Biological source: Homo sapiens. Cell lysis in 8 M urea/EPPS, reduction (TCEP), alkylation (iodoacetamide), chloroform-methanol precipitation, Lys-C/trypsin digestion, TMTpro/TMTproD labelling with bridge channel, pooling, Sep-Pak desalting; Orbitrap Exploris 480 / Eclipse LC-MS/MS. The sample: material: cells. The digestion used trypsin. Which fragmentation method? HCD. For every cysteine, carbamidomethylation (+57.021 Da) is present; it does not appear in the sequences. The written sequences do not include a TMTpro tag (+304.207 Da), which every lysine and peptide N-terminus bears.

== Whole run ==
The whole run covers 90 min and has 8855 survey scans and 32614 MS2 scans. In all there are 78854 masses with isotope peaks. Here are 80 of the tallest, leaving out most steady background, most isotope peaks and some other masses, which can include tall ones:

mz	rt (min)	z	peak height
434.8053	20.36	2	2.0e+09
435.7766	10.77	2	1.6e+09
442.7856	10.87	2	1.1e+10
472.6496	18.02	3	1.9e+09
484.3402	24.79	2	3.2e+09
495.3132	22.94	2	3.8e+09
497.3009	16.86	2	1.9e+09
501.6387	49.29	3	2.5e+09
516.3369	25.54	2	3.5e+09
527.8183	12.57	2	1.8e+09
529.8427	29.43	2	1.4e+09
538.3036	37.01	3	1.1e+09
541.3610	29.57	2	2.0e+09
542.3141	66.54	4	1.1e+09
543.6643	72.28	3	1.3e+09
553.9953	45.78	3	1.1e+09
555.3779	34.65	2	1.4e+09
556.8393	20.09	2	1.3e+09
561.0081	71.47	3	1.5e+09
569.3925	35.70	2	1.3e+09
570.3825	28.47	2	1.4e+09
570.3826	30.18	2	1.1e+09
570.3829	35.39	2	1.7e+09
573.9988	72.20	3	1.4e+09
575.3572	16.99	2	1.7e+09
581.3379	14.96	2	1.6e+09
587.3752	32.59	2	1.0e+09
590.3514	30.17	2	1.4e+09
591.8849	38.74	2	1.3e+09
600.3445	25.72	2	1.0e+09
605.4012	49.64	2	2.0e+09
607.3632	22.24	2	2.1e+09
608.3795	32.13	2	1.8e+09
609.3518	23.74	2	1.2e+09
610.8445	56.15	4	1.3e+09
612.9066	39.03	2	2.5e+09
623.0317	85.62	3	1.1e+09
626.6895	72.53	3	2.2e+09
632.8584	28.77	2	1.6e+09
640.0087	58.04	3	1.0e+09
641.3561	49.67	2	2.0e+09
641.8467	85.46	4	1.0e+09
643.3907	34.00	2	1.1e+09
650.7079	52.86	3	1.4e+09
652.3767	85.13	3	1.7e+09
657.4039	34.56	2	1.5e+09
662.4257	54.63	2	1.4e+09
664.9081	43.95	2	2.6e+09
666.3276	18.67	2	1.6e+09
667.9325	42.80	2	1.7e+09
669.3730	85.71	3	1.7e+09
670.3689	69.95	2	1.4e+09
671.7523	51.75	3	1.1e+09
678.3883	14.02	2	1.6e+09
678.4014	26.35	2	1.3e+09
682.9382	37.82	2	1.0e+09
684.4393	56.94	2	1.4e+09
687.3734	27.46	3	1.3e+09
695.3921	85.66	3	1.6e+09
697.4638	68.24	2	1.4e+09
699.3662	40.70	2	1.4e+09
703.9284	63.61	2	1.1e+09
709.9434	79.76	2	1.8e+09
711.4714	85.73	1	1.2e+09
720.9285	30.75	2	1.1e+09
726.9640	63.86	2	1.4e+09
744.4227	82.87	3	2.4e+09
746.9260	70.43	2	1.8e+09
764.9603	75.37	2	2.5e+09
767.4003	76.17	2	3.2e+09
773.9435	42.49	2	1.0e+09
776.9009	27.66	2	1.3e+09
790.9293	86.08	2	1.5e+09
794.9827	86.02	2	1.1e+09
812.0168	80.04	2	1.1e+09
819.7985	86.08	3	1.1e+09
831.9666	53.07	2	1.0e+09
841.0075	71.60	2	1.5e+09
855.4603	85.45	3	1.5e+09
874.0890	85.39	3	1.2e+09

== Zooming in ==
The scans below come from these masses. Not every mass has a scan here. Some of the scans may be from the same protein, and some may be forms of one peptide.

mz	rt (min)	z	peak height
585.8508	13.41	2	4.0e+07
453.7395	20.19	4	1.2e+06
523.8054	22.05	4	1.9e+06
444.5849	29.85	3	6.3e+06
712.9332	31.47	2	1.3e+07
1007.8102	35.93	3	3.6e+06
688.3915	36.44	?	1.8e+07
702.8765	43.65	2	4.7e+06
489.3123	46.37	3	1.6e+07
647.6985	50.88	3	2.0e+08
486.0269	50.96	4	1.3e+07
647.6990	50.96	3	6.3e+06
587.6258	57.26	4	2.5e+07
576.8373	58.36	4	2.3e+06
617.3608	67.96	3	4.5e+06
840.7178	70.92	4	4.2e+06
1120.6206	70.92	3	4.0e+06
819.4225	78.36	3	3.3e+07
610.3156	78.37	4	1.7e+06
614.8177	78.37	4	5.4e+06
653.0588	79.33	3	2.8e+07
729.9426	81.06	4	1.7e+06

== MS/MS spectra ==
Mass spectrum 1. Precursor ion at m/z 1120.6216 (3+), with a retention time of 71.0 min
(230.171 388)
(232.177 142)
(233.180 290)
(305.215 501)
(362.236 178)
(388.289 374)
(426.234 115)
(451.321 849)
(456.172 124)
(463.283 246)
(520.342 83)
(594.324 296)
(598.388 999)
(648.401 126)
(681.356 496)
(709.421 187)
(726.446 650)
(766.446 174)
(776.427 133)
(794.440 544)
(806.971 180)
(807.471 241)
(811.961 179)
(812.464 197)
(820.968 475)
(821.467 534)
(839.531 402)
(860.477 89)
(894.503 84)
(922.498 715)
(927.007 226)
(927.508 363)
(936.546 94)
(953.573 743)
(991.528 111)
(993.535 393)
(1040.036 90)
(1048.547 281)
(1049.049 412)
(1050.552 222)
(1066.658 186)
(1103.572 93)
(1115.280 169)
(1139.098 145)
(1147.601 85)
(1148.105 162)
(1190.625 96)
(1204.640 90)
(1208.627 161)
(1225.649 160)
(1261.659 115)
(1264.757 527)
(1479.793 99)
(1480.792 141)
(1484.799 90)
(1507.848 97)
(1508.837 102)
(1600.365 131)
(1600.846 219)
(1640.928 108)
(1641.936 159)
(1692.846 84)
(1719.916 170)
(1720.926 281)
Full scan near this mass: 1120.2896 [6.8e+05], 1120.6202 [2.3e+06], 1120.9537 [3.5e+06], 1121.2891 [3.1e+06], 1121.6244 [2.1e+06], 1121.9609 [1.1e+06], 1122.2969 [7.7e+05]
Annotated peaks: cleaved tag 305.215; b1 362.236; internal NPTI 426.234; y1 451.321; internal PDEN 456.172; b2 463.283; internal SK 520.342; b3 594.324; y2 598.388; internal GASK 648.401; b4 681.356; y3-17 709.421; y3 726.446; a5 766.446; b5-18 776.427; b5 794.440; b11-18(2+) 811.961; b11-18(2+) isotope 812.464; b11(2+) 820.968; b11(2+) isotope 821.467; y4 839.531; a6 894.503; b6 922.498; b13(2+) 927.007; b13(2+) isotope 927.508; y5-17 936.546; y5 953.573; b14(2+) 991.528; b7 993.535; b15-17(2+) 1040.036; b15(2+) 1048.547; b15(2+) isotope 1049.049; b8 1050.552; y6 1066.658; b17(2+) 1147.601; b17(2+) isotope 1148.105; b10-18 1190.625; b10 1208.627; y8 1264.757; y10 1507.848; b11 1640.928; b11 isotope 1641.936; y12 1719.916; y12 isotope 1720.926
Rank 1: GTMSLQAGASKPDENPTINLQFK (0.99)
Source protein: AP-3 complex subunit mu-2 (AP3M2, P53677)

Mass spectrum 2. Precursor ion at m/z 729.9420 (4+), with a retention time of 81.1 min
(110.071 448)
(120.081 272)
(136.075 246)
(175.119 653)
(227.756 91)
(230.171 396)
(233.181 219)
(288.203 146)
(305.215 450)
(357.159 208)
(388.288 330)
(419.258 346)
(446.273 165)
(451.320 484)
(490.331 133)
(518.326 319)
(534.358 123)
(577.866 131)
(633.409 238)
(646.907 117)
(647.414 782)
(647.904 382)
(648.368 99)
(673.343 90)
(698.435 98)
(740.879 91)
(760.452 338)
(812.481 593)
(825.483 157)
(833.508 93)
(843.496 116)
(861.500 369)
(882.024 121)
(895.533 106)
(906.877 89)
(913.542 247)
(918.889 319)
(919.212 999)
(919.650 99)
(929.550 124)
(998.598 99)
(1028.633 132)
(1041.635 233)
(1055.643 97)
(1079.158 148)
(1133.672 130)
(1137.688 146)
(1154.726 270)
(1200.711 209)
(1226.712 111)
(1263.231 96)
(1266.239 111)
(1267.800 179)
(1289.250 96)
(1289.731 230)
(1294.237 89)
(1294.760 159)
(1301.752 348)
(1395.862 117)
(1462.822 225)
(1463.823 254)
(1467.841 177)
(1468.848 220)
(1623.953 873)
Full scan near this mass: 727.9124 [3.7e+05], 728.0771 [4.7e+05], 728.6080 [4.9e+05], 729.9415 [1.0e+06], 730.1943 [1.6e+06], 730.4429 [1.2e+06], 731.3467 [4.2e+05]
Annotated peaks: imm. Y 136.075; y1 175.119; y2 288.203; cleaved tag 305.215; internal PMQ 357.159; b1 419.258; y4 446.273; a2 490.331; b2 518.326; internal TK 534.358; y7(2+) 577.866; y9(2+) 698.435; b4 760.452; y11(2+) 812.481; b9(2+) 825.483; y16(3+) 833.508; b5 861.500; b10(2+) 882.024; b11-18(2+) 929.550; y12(2+) 1028.633; y6 1041.635; y13(2+) 1079.158; y7-17 1137.688; y7 1154.726; y8 1267.800; y9 1395.862; y11 1623.953
Rank 1: NVELTKPMQILYKGTLR (0.99)
Source protein: CCR4-NOT transcription complex subunit 1 (CNOT1, A5YKK6)

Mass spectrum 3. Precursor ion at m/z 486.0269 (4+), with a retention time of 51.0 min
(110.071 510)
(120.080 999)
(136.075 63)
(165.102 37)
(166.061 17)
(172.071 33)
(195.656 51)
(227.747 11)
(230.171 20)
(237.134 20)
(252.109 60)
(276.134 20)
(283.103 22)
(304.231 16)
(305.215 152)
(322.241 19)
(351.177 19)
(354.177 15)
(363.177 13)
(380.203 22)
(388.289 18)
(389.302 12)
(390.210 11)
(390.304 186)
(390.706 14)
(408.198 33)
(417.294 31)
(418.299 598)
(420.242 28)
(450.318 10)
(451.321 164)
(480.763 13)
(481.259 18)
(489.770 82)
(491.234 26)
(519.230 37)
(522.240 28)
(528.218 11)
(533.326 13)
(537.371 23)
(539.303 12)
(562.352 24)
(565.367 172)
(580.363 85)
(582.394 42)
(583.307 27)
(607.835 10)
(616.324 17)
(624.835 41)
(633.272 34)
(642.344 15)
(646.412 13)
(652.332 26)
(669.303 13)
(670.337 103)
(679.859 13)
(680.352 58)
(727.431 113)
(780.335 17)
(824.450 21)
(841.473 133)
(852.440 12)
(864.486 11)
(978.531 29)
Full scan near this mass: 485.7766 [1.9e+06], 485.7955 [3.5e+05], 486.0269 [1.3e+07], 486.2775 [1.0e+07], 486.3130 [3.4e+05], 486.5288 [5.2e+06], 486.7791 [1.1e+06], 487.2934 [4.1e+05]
Annotated peaks: imm. H 110.071; imm. F 120.080; internal GN 172.071; internal VH 237.134; internal HN 252.109; internal FQ 276.134; cleaved tag 305.215; internal NVH 351.177; a1 390.304; internal GNVH 408.198; b1 418.299; y1 451.321; y5-18(2+) 480.763; y5-17(2+) 481.259; y5(2+) 489.770; internal HNFE 528.218; a2 537.371; y6(2+) 539.303; y2-18 562.352; b2 565.367; y2 580.363; b8(2+) 607.835; y8-17(2+) 616.324; y8(2+) 624.835; y9-18(2+) 679.859; y9-17(2+) 680.352; y3 727.431; y4-17 824.450; y4 841.473; b5 864.486; y5 978.531
Rank 1: IFQGNVHNFEK (0.99)
Source protein: U5 small nuclear ribonucleoprotein 40 kDa protein (SNRNP40, Q96DI7)

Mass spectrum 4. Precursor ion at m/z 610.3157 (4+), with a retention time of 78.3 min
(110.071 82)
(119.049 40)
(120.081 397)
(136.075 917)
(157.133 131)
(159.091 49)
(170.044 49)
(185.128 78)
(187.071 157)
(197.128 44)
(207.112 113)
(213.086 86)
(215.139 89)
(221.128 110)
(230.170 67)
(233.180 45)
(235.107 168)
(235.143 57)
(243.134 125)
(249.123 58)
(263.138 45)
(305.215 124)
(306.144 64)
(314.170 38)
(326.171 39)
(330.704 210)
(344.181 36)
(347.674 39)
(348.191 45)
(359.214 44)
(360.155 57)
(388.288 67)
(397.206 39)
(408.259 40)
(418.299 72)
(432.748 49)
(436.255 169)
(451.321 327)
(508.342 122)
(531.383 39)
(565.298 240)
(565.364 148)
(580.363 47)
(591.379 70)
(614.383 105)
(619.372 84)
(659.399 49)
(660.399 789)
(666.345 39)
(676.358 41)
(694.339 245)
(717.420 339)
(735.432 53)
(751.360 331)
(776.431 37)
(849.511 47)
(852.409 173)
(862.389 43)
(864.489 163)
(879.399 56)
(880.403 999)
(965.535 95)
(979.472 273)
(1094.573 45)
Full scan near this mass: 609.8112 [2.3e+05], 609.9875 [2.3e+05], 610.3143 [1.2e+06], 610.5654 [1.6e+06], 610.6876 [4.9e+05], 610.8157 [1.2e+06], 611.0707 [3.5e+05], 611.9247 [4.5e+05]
Annotated peaks: imm. F 120.081; imm. Y 136.075; internal AI-28 157.133; internal AI 185.128; internal EG 187.071; internal YA-28 207.112; internal IE-28 215.139; internal TF-28 221.128; internal YA 235.107; internal VY-28 235.143; internal IE 243.134; internal TF 249.123; internal VY 263.138; cleaved tag 305.215; internal TFG 306.144; internal AIE 314.170; internal IET-18 326.171; y4-18(2+) 330.704; internal IET 344.181; internal YAI 348.191; y5-18(2+) 359.214; a1 408.259; y6-18(2+) 432.748; b1 436.255; y1 451.321; y2 508.342; b2 565.298; y3 591.379; y4-18 660.399; a3 666.345; b3 694.339; y5-18 717.420; y5 735.432; b4 751.360; a5 852.409; b5-18 862.389; y6-18 864.489; b5 880.403; y7-18 965.535; b6 979.472; y8-18 1094.573
Rank 1: MEEGEVYAIETFGST[Dehydrated]GK (0.80) or MEEGEVYAIETFGS[Dehydrated]TGK (0.05)
Source protein: Methionine aminopeptidase 2 (METAP2, P50579)

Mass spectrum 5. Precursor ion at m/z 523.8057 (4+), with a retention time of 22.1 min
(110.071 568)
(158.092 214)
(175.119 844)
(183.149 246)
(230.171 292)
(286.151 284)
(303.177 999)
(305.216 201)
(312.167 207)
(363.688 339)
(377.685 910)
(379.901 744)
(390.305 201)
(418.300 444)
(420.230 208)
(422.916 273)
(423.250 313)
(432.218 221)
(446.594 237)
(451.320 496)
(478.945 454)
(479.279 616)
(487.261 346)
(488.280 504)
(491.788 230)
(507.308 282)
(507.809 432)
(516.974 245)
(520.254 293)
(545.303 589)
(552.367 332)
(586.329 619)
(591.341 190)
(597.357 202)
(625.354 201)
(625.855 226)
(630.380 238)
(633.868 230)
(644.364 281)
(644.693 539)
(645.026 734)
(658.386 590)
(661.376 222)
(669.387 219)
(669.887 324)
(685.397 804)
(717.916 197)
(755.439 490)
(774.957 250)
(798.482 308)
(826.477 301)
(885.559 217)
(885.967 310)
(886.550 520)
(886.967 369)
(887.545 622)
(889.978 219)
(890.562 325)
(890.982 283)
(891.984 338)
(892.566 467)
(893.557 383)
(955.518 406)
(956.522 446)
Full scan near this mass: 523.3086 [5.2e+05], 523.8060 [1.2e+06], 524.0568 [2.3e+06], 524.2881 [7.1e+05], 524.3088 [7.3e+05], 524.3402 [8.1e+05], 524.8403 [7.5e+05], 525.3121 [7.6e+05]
Annotated peaks: y1-17 158.092; y1 175.119; y2-17 286.151; y2 303.177; cleaved tag 305.216; b4(3+) 379.901; b5(3+) 422.916; b5(3+) isotope 423.250; y3 432.218; b6(3+) 446.594; b7(3+) 478.945; b7(3+) isotope 479.279; y4 545.303; b5-17(2+) 625.354; b5-17(2+) isotope 625.855; b5(2+) 633.868; y5 658.386; b6(2+) 669.387; b6(2+) isotope 669.887; b7(2+) 717.916; y6 755.439; y7 826.477; y8 955.518; y8 isotope 956.522
Rank 1: KREDEAPILEQR (0.99)
Source protein: Zinc finger MYM-type protein 3 (ZMYM3, Q14202)

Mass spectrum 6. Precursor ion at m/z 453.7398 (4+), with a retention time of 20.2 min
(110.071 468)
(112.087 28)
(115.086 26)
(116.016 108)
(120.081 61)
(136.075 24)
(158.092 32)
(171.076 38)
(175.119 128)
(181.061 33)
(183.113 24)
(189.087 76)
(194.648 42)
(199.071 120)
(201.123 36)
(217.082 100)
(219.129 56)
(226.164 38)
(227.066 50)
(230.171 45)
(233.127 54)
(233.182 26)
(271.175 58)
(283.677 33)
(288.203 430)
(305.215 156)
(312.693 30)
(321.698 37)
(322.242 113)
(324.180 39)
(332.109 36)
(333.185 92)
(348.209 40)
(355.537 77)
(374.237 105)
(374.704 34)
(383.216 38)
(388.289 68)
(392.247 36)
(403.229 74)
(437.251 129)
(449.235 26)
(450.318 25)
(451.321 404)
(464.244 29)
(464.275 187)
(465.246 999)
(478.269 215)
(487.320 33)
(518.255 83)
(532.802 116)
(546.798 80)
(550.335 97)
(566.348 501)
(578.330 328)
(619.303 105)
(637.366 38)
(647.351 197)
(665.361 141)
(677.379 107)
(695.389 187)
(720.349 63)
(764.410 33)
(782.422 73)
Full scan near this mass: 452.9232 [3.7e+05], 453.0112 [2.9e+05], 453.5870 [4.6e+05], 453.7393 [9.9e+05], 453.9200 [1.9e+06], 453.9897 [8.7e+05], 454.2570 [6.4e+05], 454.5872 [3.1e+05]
Annotated peaks: imm. H 110.071; imm. R-17 112.087; imm. F 120.081; imm. Y 136.075; y1-17 158.092; y1 175.119; y2-17 271.175; y2 288.203; cleaved tag 305.215; internal TDD 332.109; b3(2+) 348.209; b1 392.247; y3 403.229; precursor-18(4+) 449.235; b5(2+) 478.269; y4 518.255; b6(2+) 546.798; y5 619.303; y6 720.349
Rank 1: SFRPYHTTDDLR (0.99)
Source protein: Genetic suppressor element 1 (GSE1, Q14687)

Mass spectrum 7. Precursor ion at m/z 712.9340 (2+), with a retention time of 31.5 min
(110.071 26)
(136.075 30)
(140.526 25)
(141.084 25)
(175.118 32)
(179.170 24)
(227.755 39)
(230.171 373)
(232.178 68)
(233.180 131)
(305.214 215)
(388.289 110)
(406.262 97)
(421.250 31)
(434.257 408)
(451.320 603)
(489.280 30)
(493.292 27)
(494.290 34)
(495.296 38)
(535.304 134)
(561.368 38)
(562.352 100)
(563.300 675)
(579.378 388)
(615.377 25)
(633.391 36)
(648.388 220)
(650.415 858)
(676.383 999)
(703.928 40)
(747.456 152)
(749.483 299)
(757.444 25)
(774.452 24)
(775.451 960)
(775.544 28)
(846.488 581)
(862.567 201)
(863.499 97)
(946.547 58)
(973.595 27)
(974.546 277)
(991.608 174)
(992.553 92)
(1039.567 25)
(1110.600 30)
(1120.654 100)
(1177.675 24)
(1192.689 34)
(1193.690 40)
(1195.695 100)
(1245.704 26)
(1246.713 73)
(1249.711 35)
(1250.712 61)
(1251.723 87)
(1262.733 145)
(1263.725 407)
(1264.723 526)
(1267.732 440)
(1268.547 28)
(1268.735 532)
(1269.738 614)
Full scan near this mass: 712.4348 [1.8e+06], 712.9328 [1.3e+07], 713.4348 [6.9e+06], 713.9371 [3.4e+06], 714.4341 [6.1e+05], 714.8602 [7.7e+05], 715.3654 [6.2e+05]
Annotated peaks: cleaved tag 305.214; a1 406.262; b1 434.257; y1 451.320; a2 535.304; y2-18 561.368; y2-17 562.352; b2 563.300; y2 579.378; y3-17 633.391; a3 648.388; y3 650.415; b3 676.383; precursor-18(2+) 703.928; a4 747.456; y4 749.483; b4-18 757.444; b4 775.451; b5 846.488; y5 862.567; a6 946.547; y6-18 973.595; b6 974.546; y6 991.608
Rank 1: EELVAQK (0.99)
Source protein: Genetic suppressor element 1 (GSE1, Q14687)

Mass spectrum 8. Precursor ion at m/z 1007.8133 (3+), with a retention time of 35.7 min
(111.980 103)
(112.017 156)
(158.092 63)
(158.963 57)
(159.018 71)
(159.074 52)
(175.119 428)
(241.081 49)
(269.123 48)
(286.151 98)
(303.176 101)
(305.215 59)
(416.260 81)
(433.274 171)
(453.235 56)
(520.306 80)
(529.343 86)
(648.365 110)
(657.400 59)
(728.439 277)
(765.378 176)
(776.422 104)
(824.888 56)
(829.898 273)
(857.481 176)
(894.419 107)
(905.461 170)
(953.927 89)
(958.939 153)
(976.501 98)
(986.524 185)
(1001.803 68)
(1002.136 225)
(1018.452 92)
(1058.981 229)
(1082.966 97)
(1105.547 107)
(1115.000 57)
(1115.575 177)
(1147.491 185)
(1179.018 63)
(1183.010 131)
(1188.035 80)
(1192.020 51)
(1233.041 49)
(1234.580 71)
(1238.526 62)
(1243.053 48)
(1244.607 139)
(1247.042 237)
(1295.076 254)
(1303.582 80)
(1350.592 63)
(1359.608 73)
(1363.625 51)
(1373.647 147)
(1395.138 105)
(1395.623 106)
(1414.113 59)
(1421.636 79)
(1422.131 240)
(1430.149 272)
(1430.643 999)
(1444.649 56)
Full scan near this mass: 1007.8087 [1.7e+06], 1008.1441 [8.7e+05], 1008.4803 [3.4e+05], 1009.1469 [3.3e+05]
Annotated peaks: y1-17 158.092; y1 175.119; y2-17 286.151; y2 303.176; cleaved tag 305.215; y3 416.260; b1 433.274; b2 520.306; y4 529.343; b3 648.365; y5 657.400; y6 728.439; y12(2+) 765.378; b4 776.422; b11(2+) 824.888; y13(2+) 829.898; y7 857.481; y14(2+) 894.419; b5 905.461; b13(2+) 953.927; y15(2+) 958.939; b6 976.501; y8 986.524; precursor-18(3+) 1001.803; precursor-17(3+) 1002.136; b14(2+) 1018.452; y17(2+) 1058.981; b15(2+) 1082.966; b7 1105.547; y9 1115.575; b16(2+) 1147.491; y19-17(2+) 1179.018; b17(2+) 1183.010; b8 1234.580; b18-17(2+) 1238.526; y20-17(2+) 1243.053; y10 1244.607; b18(2+) 1247.042; y21(2+) 1295.076; b19(2+) 1303.582; b9 1363.625; y11 1373.647
Rank 1: QSQQEAEEEEREEEEEAQIIQR (0.99)
Source protein: Something about silencing protein 10 (UTP3, Q9NQZ2)

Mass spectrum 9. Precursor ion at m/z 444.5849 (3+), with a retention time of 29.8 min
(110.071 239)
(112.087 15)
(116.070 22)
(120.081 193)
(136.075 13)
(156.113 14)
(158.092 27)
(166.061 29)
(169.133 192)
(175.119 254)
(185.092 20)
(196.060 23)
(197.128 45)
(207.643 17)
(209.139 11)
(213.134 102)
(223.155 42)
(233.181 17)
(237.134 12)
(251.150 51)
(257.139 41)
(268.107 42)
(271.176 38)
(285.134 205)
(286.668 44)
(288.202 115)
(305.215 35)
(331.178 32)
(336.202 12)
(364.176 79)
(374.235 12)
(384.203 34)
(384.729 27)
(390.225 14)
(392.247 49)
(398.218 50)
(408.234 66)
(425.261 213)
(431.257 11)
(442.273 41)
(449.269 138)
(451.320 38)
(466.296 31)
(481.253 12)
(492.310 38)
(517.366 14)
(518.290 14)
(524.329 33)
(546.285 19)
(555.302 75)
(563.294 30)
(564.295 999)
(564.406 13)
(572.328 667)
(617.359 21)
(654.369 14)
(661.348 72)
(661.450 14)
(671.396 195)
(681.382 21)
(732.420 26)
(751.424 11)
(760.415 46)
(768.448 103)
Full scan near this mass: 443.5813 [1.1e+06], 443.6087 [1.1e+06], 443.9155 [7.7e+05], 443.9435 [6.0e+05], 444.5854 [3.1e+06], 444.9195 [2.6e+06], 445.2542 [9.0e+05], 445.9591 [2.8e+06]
Annotated peaks: imm. H 110.071; imm. R-17 112.087; imm. F 120.081; y1-17 158.092; internal PV-28 169.133; y1 175.119; internal PV 197.128; y3(2+) 213.134; internal HI-28 223.155; internal HI 251.150; internal FH-28 257.139; y2-17 271.176; internal FH 285.134; y4(2+) 286.668; y2 288.202; cleaved tag 305.215; y5(2+) 336.202; internal VFH 384.203; y6(2+) 384.729; b1 392.247; internal FHI 398.218; y3-17 408.234; y3 425.261; b2-18 431.257; b2 449.269; internal PVFH 481.253; b3-18 546.285; y4-17 555.302; b3 564.295; y4 572.328; y5-17 654.369; b4 661.348; y5 671.396; a5 732.420; y6-17 751.424; b5 760.415; y6 768.448
Rank 1: SGDPVFHIR (0.99)
Source protein: SLIT-ROBO Rho GTPase-activating protein 1 (SRGAP1, Q7Z6B7)

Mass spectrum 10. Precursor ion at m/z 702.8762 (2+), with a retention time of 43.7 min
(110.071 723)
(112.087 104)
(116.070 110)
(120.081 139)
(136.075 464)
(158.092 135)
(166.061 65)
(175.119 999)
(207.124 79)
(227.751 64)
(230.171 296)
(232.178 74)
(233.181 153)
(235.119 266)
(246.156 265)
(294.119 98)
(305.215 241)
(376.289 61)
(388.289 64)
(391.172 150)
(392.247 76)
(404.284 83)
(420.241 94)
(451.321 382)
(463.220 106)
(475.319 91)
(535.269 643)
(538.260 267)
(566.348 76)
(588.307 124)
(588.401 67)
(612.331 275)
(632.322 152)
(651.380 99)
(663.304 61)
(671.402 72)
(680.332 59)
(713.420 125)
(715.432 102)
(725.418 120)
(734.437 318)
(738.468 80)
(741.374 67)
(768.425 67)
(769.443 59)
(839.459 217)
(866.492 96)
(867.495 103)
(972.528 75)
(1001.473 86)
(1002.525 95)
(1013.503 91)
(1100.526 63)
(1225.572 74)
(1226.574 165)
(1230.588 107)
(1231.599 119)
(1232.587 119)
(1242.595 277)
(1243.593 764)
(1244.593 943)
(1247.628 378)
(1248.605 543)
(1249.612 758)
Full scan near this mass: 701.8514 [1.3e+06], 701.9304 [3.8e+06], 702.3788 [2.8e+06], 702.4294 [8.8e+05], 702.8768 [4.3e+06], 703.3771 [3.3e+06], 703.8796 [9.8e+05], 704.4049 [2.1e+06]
Annotated peaks: imm. R-17 112.087; imm. Y 136.075; y1-17 158.092; y1 175.119; cleaved tag 305.215; b1 392.247; b3 612.331; y5-17 663.304; y5 680.332; b4 725.418; b5 839.459; b6 1002.525; y8 1013.503
Rank 1: SGYINYLDR (0.99)
Source protein: WD repeat-containing protein 1 (WDR1, O75083)

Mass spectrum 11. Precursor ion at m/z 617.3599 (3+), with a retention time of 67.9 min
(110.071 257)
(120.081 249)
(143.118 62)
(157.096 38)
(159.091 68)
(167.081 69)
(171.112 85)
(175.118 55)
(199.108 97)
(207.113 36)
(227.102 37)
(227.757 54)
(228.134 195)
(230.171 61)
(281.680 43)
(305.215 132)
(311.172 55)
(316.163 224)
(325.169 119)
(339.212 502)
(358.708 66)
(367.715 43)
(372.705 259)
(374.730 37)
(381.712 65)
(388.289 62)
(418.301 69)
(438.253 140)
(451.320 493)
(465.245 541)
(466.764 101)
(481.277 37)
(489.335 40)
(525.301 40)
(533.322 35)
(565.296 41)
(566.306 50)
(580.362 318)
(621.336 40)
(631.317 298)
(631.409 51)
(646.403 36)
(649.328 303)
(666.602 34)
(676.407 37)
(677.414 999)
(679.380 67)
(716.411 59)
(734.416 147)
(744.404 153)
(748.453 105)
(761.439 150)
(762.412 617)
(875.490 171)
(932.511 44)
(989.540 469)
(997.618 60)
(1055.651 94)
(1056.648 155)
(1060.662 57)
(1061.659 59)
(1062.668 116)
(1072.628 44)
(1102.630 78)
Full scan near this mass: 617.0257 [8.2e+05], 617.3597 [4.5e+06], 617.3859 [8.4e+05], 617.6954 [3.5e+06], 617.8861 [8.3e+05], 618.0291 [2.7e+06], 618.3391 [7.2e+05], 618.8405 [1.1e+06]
Annotated peaks: internal LG-28 143.118; internal LG 171.112; internal PE-28 199.108; internal PE 227.102; internal LGG 228.134; y2-18(2+) 281.680; cleaved tag 305.215; y3(2+) 339.212; y4(2+) 374.730; y1 451.320; b1 465.245; internal PSILGG 525.301; y2 580.362; a3 621.336; b3-18 631.317; b3 649.328; y3 677.414; a4 734.416; b4-18 744.404; y4 748.453; b4 762.412; b5 875.490; b6 932.511; b7 989.540; b8 1102.630
Rank 1: CPSILGGLAPEK (0.99)
Source protein: CCR4-NOT transcription complex subunit 1 (CNOT1, A5YKK6)

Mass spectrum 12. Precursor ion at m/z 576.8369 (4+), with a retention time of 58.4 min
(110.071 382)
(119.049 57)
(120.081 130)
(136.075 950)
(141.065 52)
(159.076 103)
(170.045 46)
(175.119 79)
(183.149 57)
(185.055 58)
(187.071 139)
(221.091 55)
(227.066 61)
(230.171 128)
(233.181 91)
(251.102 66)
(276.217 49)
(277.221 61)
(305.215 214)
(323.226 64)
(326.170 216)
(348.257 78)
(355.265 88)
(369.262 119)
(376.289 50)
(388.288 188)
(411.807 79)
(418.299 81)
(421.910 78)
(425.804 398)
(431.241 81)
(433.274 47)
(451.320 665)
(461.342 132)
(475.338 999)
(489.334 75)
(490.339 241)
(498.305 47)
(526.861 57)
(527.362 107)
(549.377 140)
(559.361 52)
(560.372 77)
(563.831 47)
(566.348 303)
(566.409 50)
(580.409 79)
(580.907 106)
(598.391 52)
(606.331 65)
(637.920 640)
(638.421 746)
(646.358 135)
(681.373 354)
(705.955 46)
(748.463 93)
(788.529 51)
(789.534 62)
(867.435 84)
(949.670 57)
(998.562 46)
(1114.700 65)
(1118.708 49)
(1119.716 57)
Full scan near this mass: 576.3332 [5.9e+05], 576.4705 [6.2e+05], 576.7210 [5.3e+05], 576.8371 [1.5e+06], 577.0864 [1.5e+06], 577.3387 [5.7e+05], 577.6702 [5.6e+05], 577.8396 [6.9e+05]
Annotated peaks: imm. Y 136.075; internal GE-28 159.076; internal GE 187.071; internal YG 221.091; cleaved tag 305.215; internal PLD 326.170; b1(2+) 369.262; b2(2+) 425.804; y1 451.320; b3(2+) 475.338; y2 566.348; b5(2+) 580.409; b5(2+) isotope 580.907; b6(2+) 637.920; b6(2+) isotope 638.421; y3 681.373; y5 867.435; b3 949.670
Rank 1: KLVPLDYGEDDK (0.99)
Source protein: RNA-binding protein 25 (RBM25, P49756)

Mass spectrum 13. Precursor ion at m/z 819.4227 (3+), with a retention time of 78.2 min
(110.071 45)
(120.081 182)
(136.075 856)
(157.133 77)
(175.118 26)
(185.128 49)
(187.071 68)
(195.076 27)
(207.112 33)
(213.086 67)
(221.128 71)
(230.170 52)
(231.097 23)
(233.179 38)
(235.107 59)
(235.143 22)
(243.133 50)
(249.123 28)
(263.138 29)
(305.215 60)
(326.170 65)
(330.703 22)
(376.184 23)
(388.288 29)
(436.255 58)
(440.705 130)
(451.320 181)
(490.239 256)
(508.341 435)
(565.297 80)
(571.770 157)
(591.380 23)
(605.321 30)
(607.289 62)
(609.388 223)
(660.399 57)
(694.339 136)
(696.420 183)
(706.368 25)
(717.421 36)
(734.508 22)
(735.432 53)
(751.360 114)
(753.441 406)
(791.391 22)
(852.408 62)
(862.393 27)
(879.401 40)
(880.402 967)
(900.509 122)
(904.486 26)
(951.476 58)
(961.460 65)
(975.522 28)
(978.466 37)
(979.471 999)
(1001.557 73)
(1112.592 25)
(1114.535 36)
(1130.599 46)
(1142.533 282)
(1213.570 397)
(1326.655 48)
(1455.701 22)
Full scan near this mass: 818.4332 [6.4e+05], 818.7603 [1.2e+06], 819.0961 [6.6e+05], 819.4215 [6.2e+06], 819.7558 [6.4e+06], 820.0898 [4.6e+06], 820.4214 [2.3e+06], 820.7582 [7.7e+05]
Annotated peaks: imm. F 120.081; imm. Y 136.075; internal AI-28 157.133; internal AI 185.128; internal EG 187.071; internal YA-28 207.112; internal ET-18 213.086; internal TF-28 221.128; internal ET 231.097; internal YA 235.107; internal VY-28 235.143; internal IE 243.133; internal TF 249.123; internal VY 263.138; cleaved tag 305.215; b1 436.255; y1 451.320; y2 508.341; b2 565.297; y3-18 591.380; y3 609.388; b3 694.339; y4 696.420; y5-18 735.432; b4 751.360; y5 753.441; a5 852.408; b5-18 862.393; b5 880.402; y6 900.509; a6 951.476; b6-18 961.460; b6 979.471; y7 1001.557; y8-18 1112.592; a7 1114.535; y8 1130.599; b7 1142.533; b8 1213.570; b9 1326.655; b10 1455.701
Rank 1: MEEGEVYAIETFGSTGK (0.99)
Source protein: Methionine aminopeptidase 2 (METAP2, P50579)

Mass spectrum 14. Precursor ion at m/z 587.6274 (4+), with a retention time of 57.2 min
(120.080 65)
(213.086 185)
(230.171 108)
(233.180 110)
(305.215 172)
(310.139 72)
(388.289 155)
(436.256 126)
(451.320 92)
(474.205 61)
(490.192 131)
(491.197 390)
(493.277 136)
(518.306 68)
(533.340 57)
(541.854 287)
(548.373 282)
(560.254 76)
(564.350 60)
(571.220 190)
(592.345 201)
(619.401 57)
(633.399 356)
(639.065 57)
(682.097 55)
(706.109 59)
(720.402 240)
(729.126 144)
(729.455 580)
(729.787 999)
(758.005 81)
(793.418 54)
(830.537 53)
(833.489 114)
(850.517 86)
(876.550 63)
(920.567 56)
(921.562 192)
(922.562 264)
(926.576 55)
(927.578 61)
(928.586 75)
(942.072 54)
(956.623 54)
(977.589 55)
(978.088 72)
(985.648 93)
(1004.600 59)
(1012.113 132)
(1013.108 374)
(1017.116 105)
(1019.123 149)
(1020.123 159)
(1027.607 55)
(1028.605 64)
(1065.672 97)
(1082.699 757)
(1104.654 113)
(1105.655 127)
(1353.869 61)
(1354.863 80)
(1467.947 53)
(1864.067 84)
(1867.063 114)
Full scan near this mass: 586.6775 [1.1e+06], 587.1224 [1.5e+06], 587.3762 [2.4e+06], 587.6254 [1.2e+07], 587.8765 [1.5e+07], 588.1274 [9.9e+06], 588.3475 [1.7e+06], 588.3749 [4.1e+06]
Annotated peaks: cleaved tag 305.215; b1 436.256; y1 451.320; b2 493.277; y7-17(2+) 533.340; y7(2+) 541.854; y2 548.373; a3 564.350; b3 592.345; b6(2+) 633.399; b4 720.402; y8(2+) 758.005; b5 833.489; y12(2+) 956.623; y6 985.648; y7-17 1065.672; y7 1082.699
Rank 1: MGVQLKPPALRPK (0.99)
Source protein: SLIT-ROBO Rho GTPase-activating protein 1 (SRGAP1, Q7Z6B7)

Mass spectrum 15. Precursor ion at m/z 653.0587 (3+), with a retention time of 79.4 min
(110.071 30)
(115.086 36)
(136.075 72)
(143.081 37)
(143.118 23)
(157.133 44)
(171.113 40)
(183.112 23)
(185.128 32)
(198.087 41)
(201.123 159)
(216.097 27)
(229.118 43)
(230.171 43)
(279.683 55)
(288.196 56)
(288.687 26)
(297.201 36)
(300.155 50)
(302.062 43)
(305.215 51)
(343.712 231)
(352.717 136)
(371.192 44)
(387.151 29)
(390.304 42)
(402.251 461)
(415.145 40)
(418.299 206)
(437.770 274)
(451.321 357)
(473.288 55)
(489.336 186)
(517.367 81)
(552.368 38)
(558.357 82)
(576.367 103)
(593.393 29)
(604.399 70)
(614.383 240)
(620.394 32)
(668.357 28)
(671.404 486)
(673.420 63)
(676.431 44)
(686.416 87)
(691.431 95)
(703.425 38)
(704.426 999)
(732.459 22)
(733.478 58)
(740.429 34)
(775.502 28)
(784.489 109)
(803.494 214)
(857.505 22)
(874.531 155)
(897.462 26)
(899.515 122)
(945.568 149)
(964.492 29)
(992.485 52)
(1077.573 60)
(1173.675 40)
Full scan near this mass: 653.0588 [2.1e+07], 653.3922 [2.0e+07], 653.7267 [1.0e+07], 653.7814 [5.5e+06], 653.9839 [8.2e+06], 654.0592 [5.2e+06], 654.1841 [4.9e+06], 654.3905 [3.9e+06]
Annotated peaks: internal AA-28 115.086; imm. Y 136.075; internal AA 143.081; internal VA-28 143.118; internal AL-28 157.133; internal VA 171.113; internal AL 185.128; internal SQ-18 198.087; internal LD-28 201.123; internal SQ 216.097; internal LD 229.118; internal ALD 300.155; cleaved tag 305.215; internal AALD 371.192; a1 390.304; b1 418.299; y1 451.321; b2 489.336; b3-18 558.357; b3 576.367; y2 614.383; y3 671.404; a4 676.431; b4-18 686.416; b4 704.426; a5 775.502; y4 784.489; b5 803.494; b6-17 857.505; b6 874.531; y5 899.515; b7 945.568; b9 1173.675
Rank 1: IASQVAALDLGYK (0.99)
Source protein: NADH-ubiquinone oxidoreductase 75 kDa subunit, mitochondrial (NDUFS1, P28331)

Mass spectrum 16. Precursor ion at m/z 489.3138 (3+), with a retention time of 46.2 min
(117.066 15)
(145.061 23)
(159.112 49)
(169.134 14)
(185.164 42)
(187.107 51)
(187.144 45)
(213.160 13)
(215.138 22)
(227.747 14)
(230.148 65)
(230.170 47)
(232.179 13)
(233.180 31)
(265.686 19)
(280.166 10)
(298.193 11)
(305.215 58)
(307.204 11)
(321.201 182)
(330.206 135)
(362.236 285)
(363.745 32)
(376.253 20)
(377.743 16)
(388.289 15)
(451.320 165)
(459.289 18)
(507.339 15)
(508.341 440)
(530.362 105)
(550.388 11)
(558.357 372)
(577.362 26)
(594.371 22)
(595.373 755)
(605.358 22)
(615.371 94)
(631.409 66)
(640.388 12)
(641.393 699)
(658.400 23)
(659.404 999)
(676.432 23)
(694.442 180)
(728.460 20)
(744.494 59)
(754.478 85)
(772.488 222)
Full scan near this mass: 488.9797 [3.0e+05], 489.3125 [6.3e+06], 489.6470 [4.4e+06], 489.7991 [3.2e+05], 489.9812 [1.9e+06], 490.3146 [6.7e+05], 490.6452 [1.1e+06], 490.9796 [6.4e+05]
Annotated peaks: internal SG-28 117.066; internal SG 145.061; internal VS-28 159.112; internal IV-28 185.164; internal VS 187.107; internal TI-28 187.144; internal IV 213.160; internal TI 215.138; y3(2+) 298.193; cleaved tag 305.215; b1 362.236; y1 451.320; b2 459.289; y2 508.341; a3 530.362; b3 558.357; y3-18 577.362; y3 595.373; a4 631.409; b4-18 641.393; b4 659.404; y4-18 676.432; y4 694.442; a5 744.494; b5-18 754.478; b5 772.488
Rank 1: GPVTIVSGK (0.99)
Source protein: Ribosome biogenesis protein BMS1 homolog (BMS1, Q14692)

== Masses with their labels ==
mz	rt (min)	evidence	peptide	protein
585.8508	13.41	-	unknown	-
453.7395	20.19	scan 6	SFRPYHTTDDLR	GSE1
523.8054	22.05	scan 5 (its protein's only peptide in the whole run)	KREDEAPILEQR	ZMYM3 (rests on one peptide)
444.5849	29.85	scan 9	SGDPVFHIR	SRGAP1
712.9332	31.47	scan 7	EELVAQK	GSE1
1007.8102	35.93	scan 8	QSQQEAEEEEREEEEEAQIIQR	UTP3
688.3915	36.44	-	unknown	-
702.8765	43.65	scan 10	SGYINYLDR	WDR1
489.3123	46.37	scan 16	GPVTIVSGK	BMS1
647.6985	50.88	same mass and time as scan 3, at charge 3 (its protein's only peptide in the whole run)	IFQGNVHNFEK	SNRNP40 (rests on one peptide)
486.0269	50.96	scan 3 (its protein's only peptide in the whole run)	IFQGNVHNFEK	SNRNP40 (rests on one peptide)
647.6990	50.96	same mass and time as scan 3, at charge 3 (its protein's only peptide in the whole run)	IFQGNVHNFEK	SNRNP40 (rests on one peptide)
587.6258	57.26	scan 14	MGVQLKPPALRPK	SRGAP1
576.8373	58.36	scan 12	KLVPLDYGEDDK	RBM25
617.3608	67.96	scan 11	CPSILGGLAPEK	CNOT1
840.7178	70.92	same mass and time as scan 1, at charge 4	GTMSLQAGASKPDENPTINLQFK	AP3M2
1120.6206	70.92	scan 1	GTMSLQAGASKPDENPTINLQFK	AP3M2
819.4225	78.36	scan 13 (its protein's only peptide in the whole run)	MEEGEVYAIETFGSTGK	METAP2 (rests on one peptide)
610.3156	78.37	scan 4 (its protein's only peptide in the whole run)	MEEGEVYAIETFGST[Dehydrated]GK (site uncertain)	METAP2 (rests on one peptide)
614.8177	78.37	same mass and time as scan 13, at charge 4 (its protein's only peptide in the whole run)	MEEGEVYAIETFGSTGK	METAP2 (rests on one peptide)
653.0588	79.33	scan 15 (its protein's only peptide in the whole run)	IASQVAALDLGYK	NDUFS1 (rests on one peptide)
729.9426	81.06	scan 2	NVELTKPMQILYKGTLR	CNOT1

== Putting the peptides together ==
- Scans 2 and 11: 2 peptides of CCR4-NOT transcription complex subunit 1 (CNOT1, A5YKK6). These scans cover residues 624-635 and 2081-2097 of its 2376 residues.
- Scans 6 and 7: 2 peptides of Genetic suppressor element 1 (GSE1, Q14687). These scans cover residues 221-232 and 808-814 of its 1217 residues.
- Scans 9 and 14: 2 peptides of SLIT-ROBO Rho GTPase-activating protein 1 (SRGAP1, Q7Z6B7). These scans cover residues 196-204 and 1046-1058 of its 1085 residues.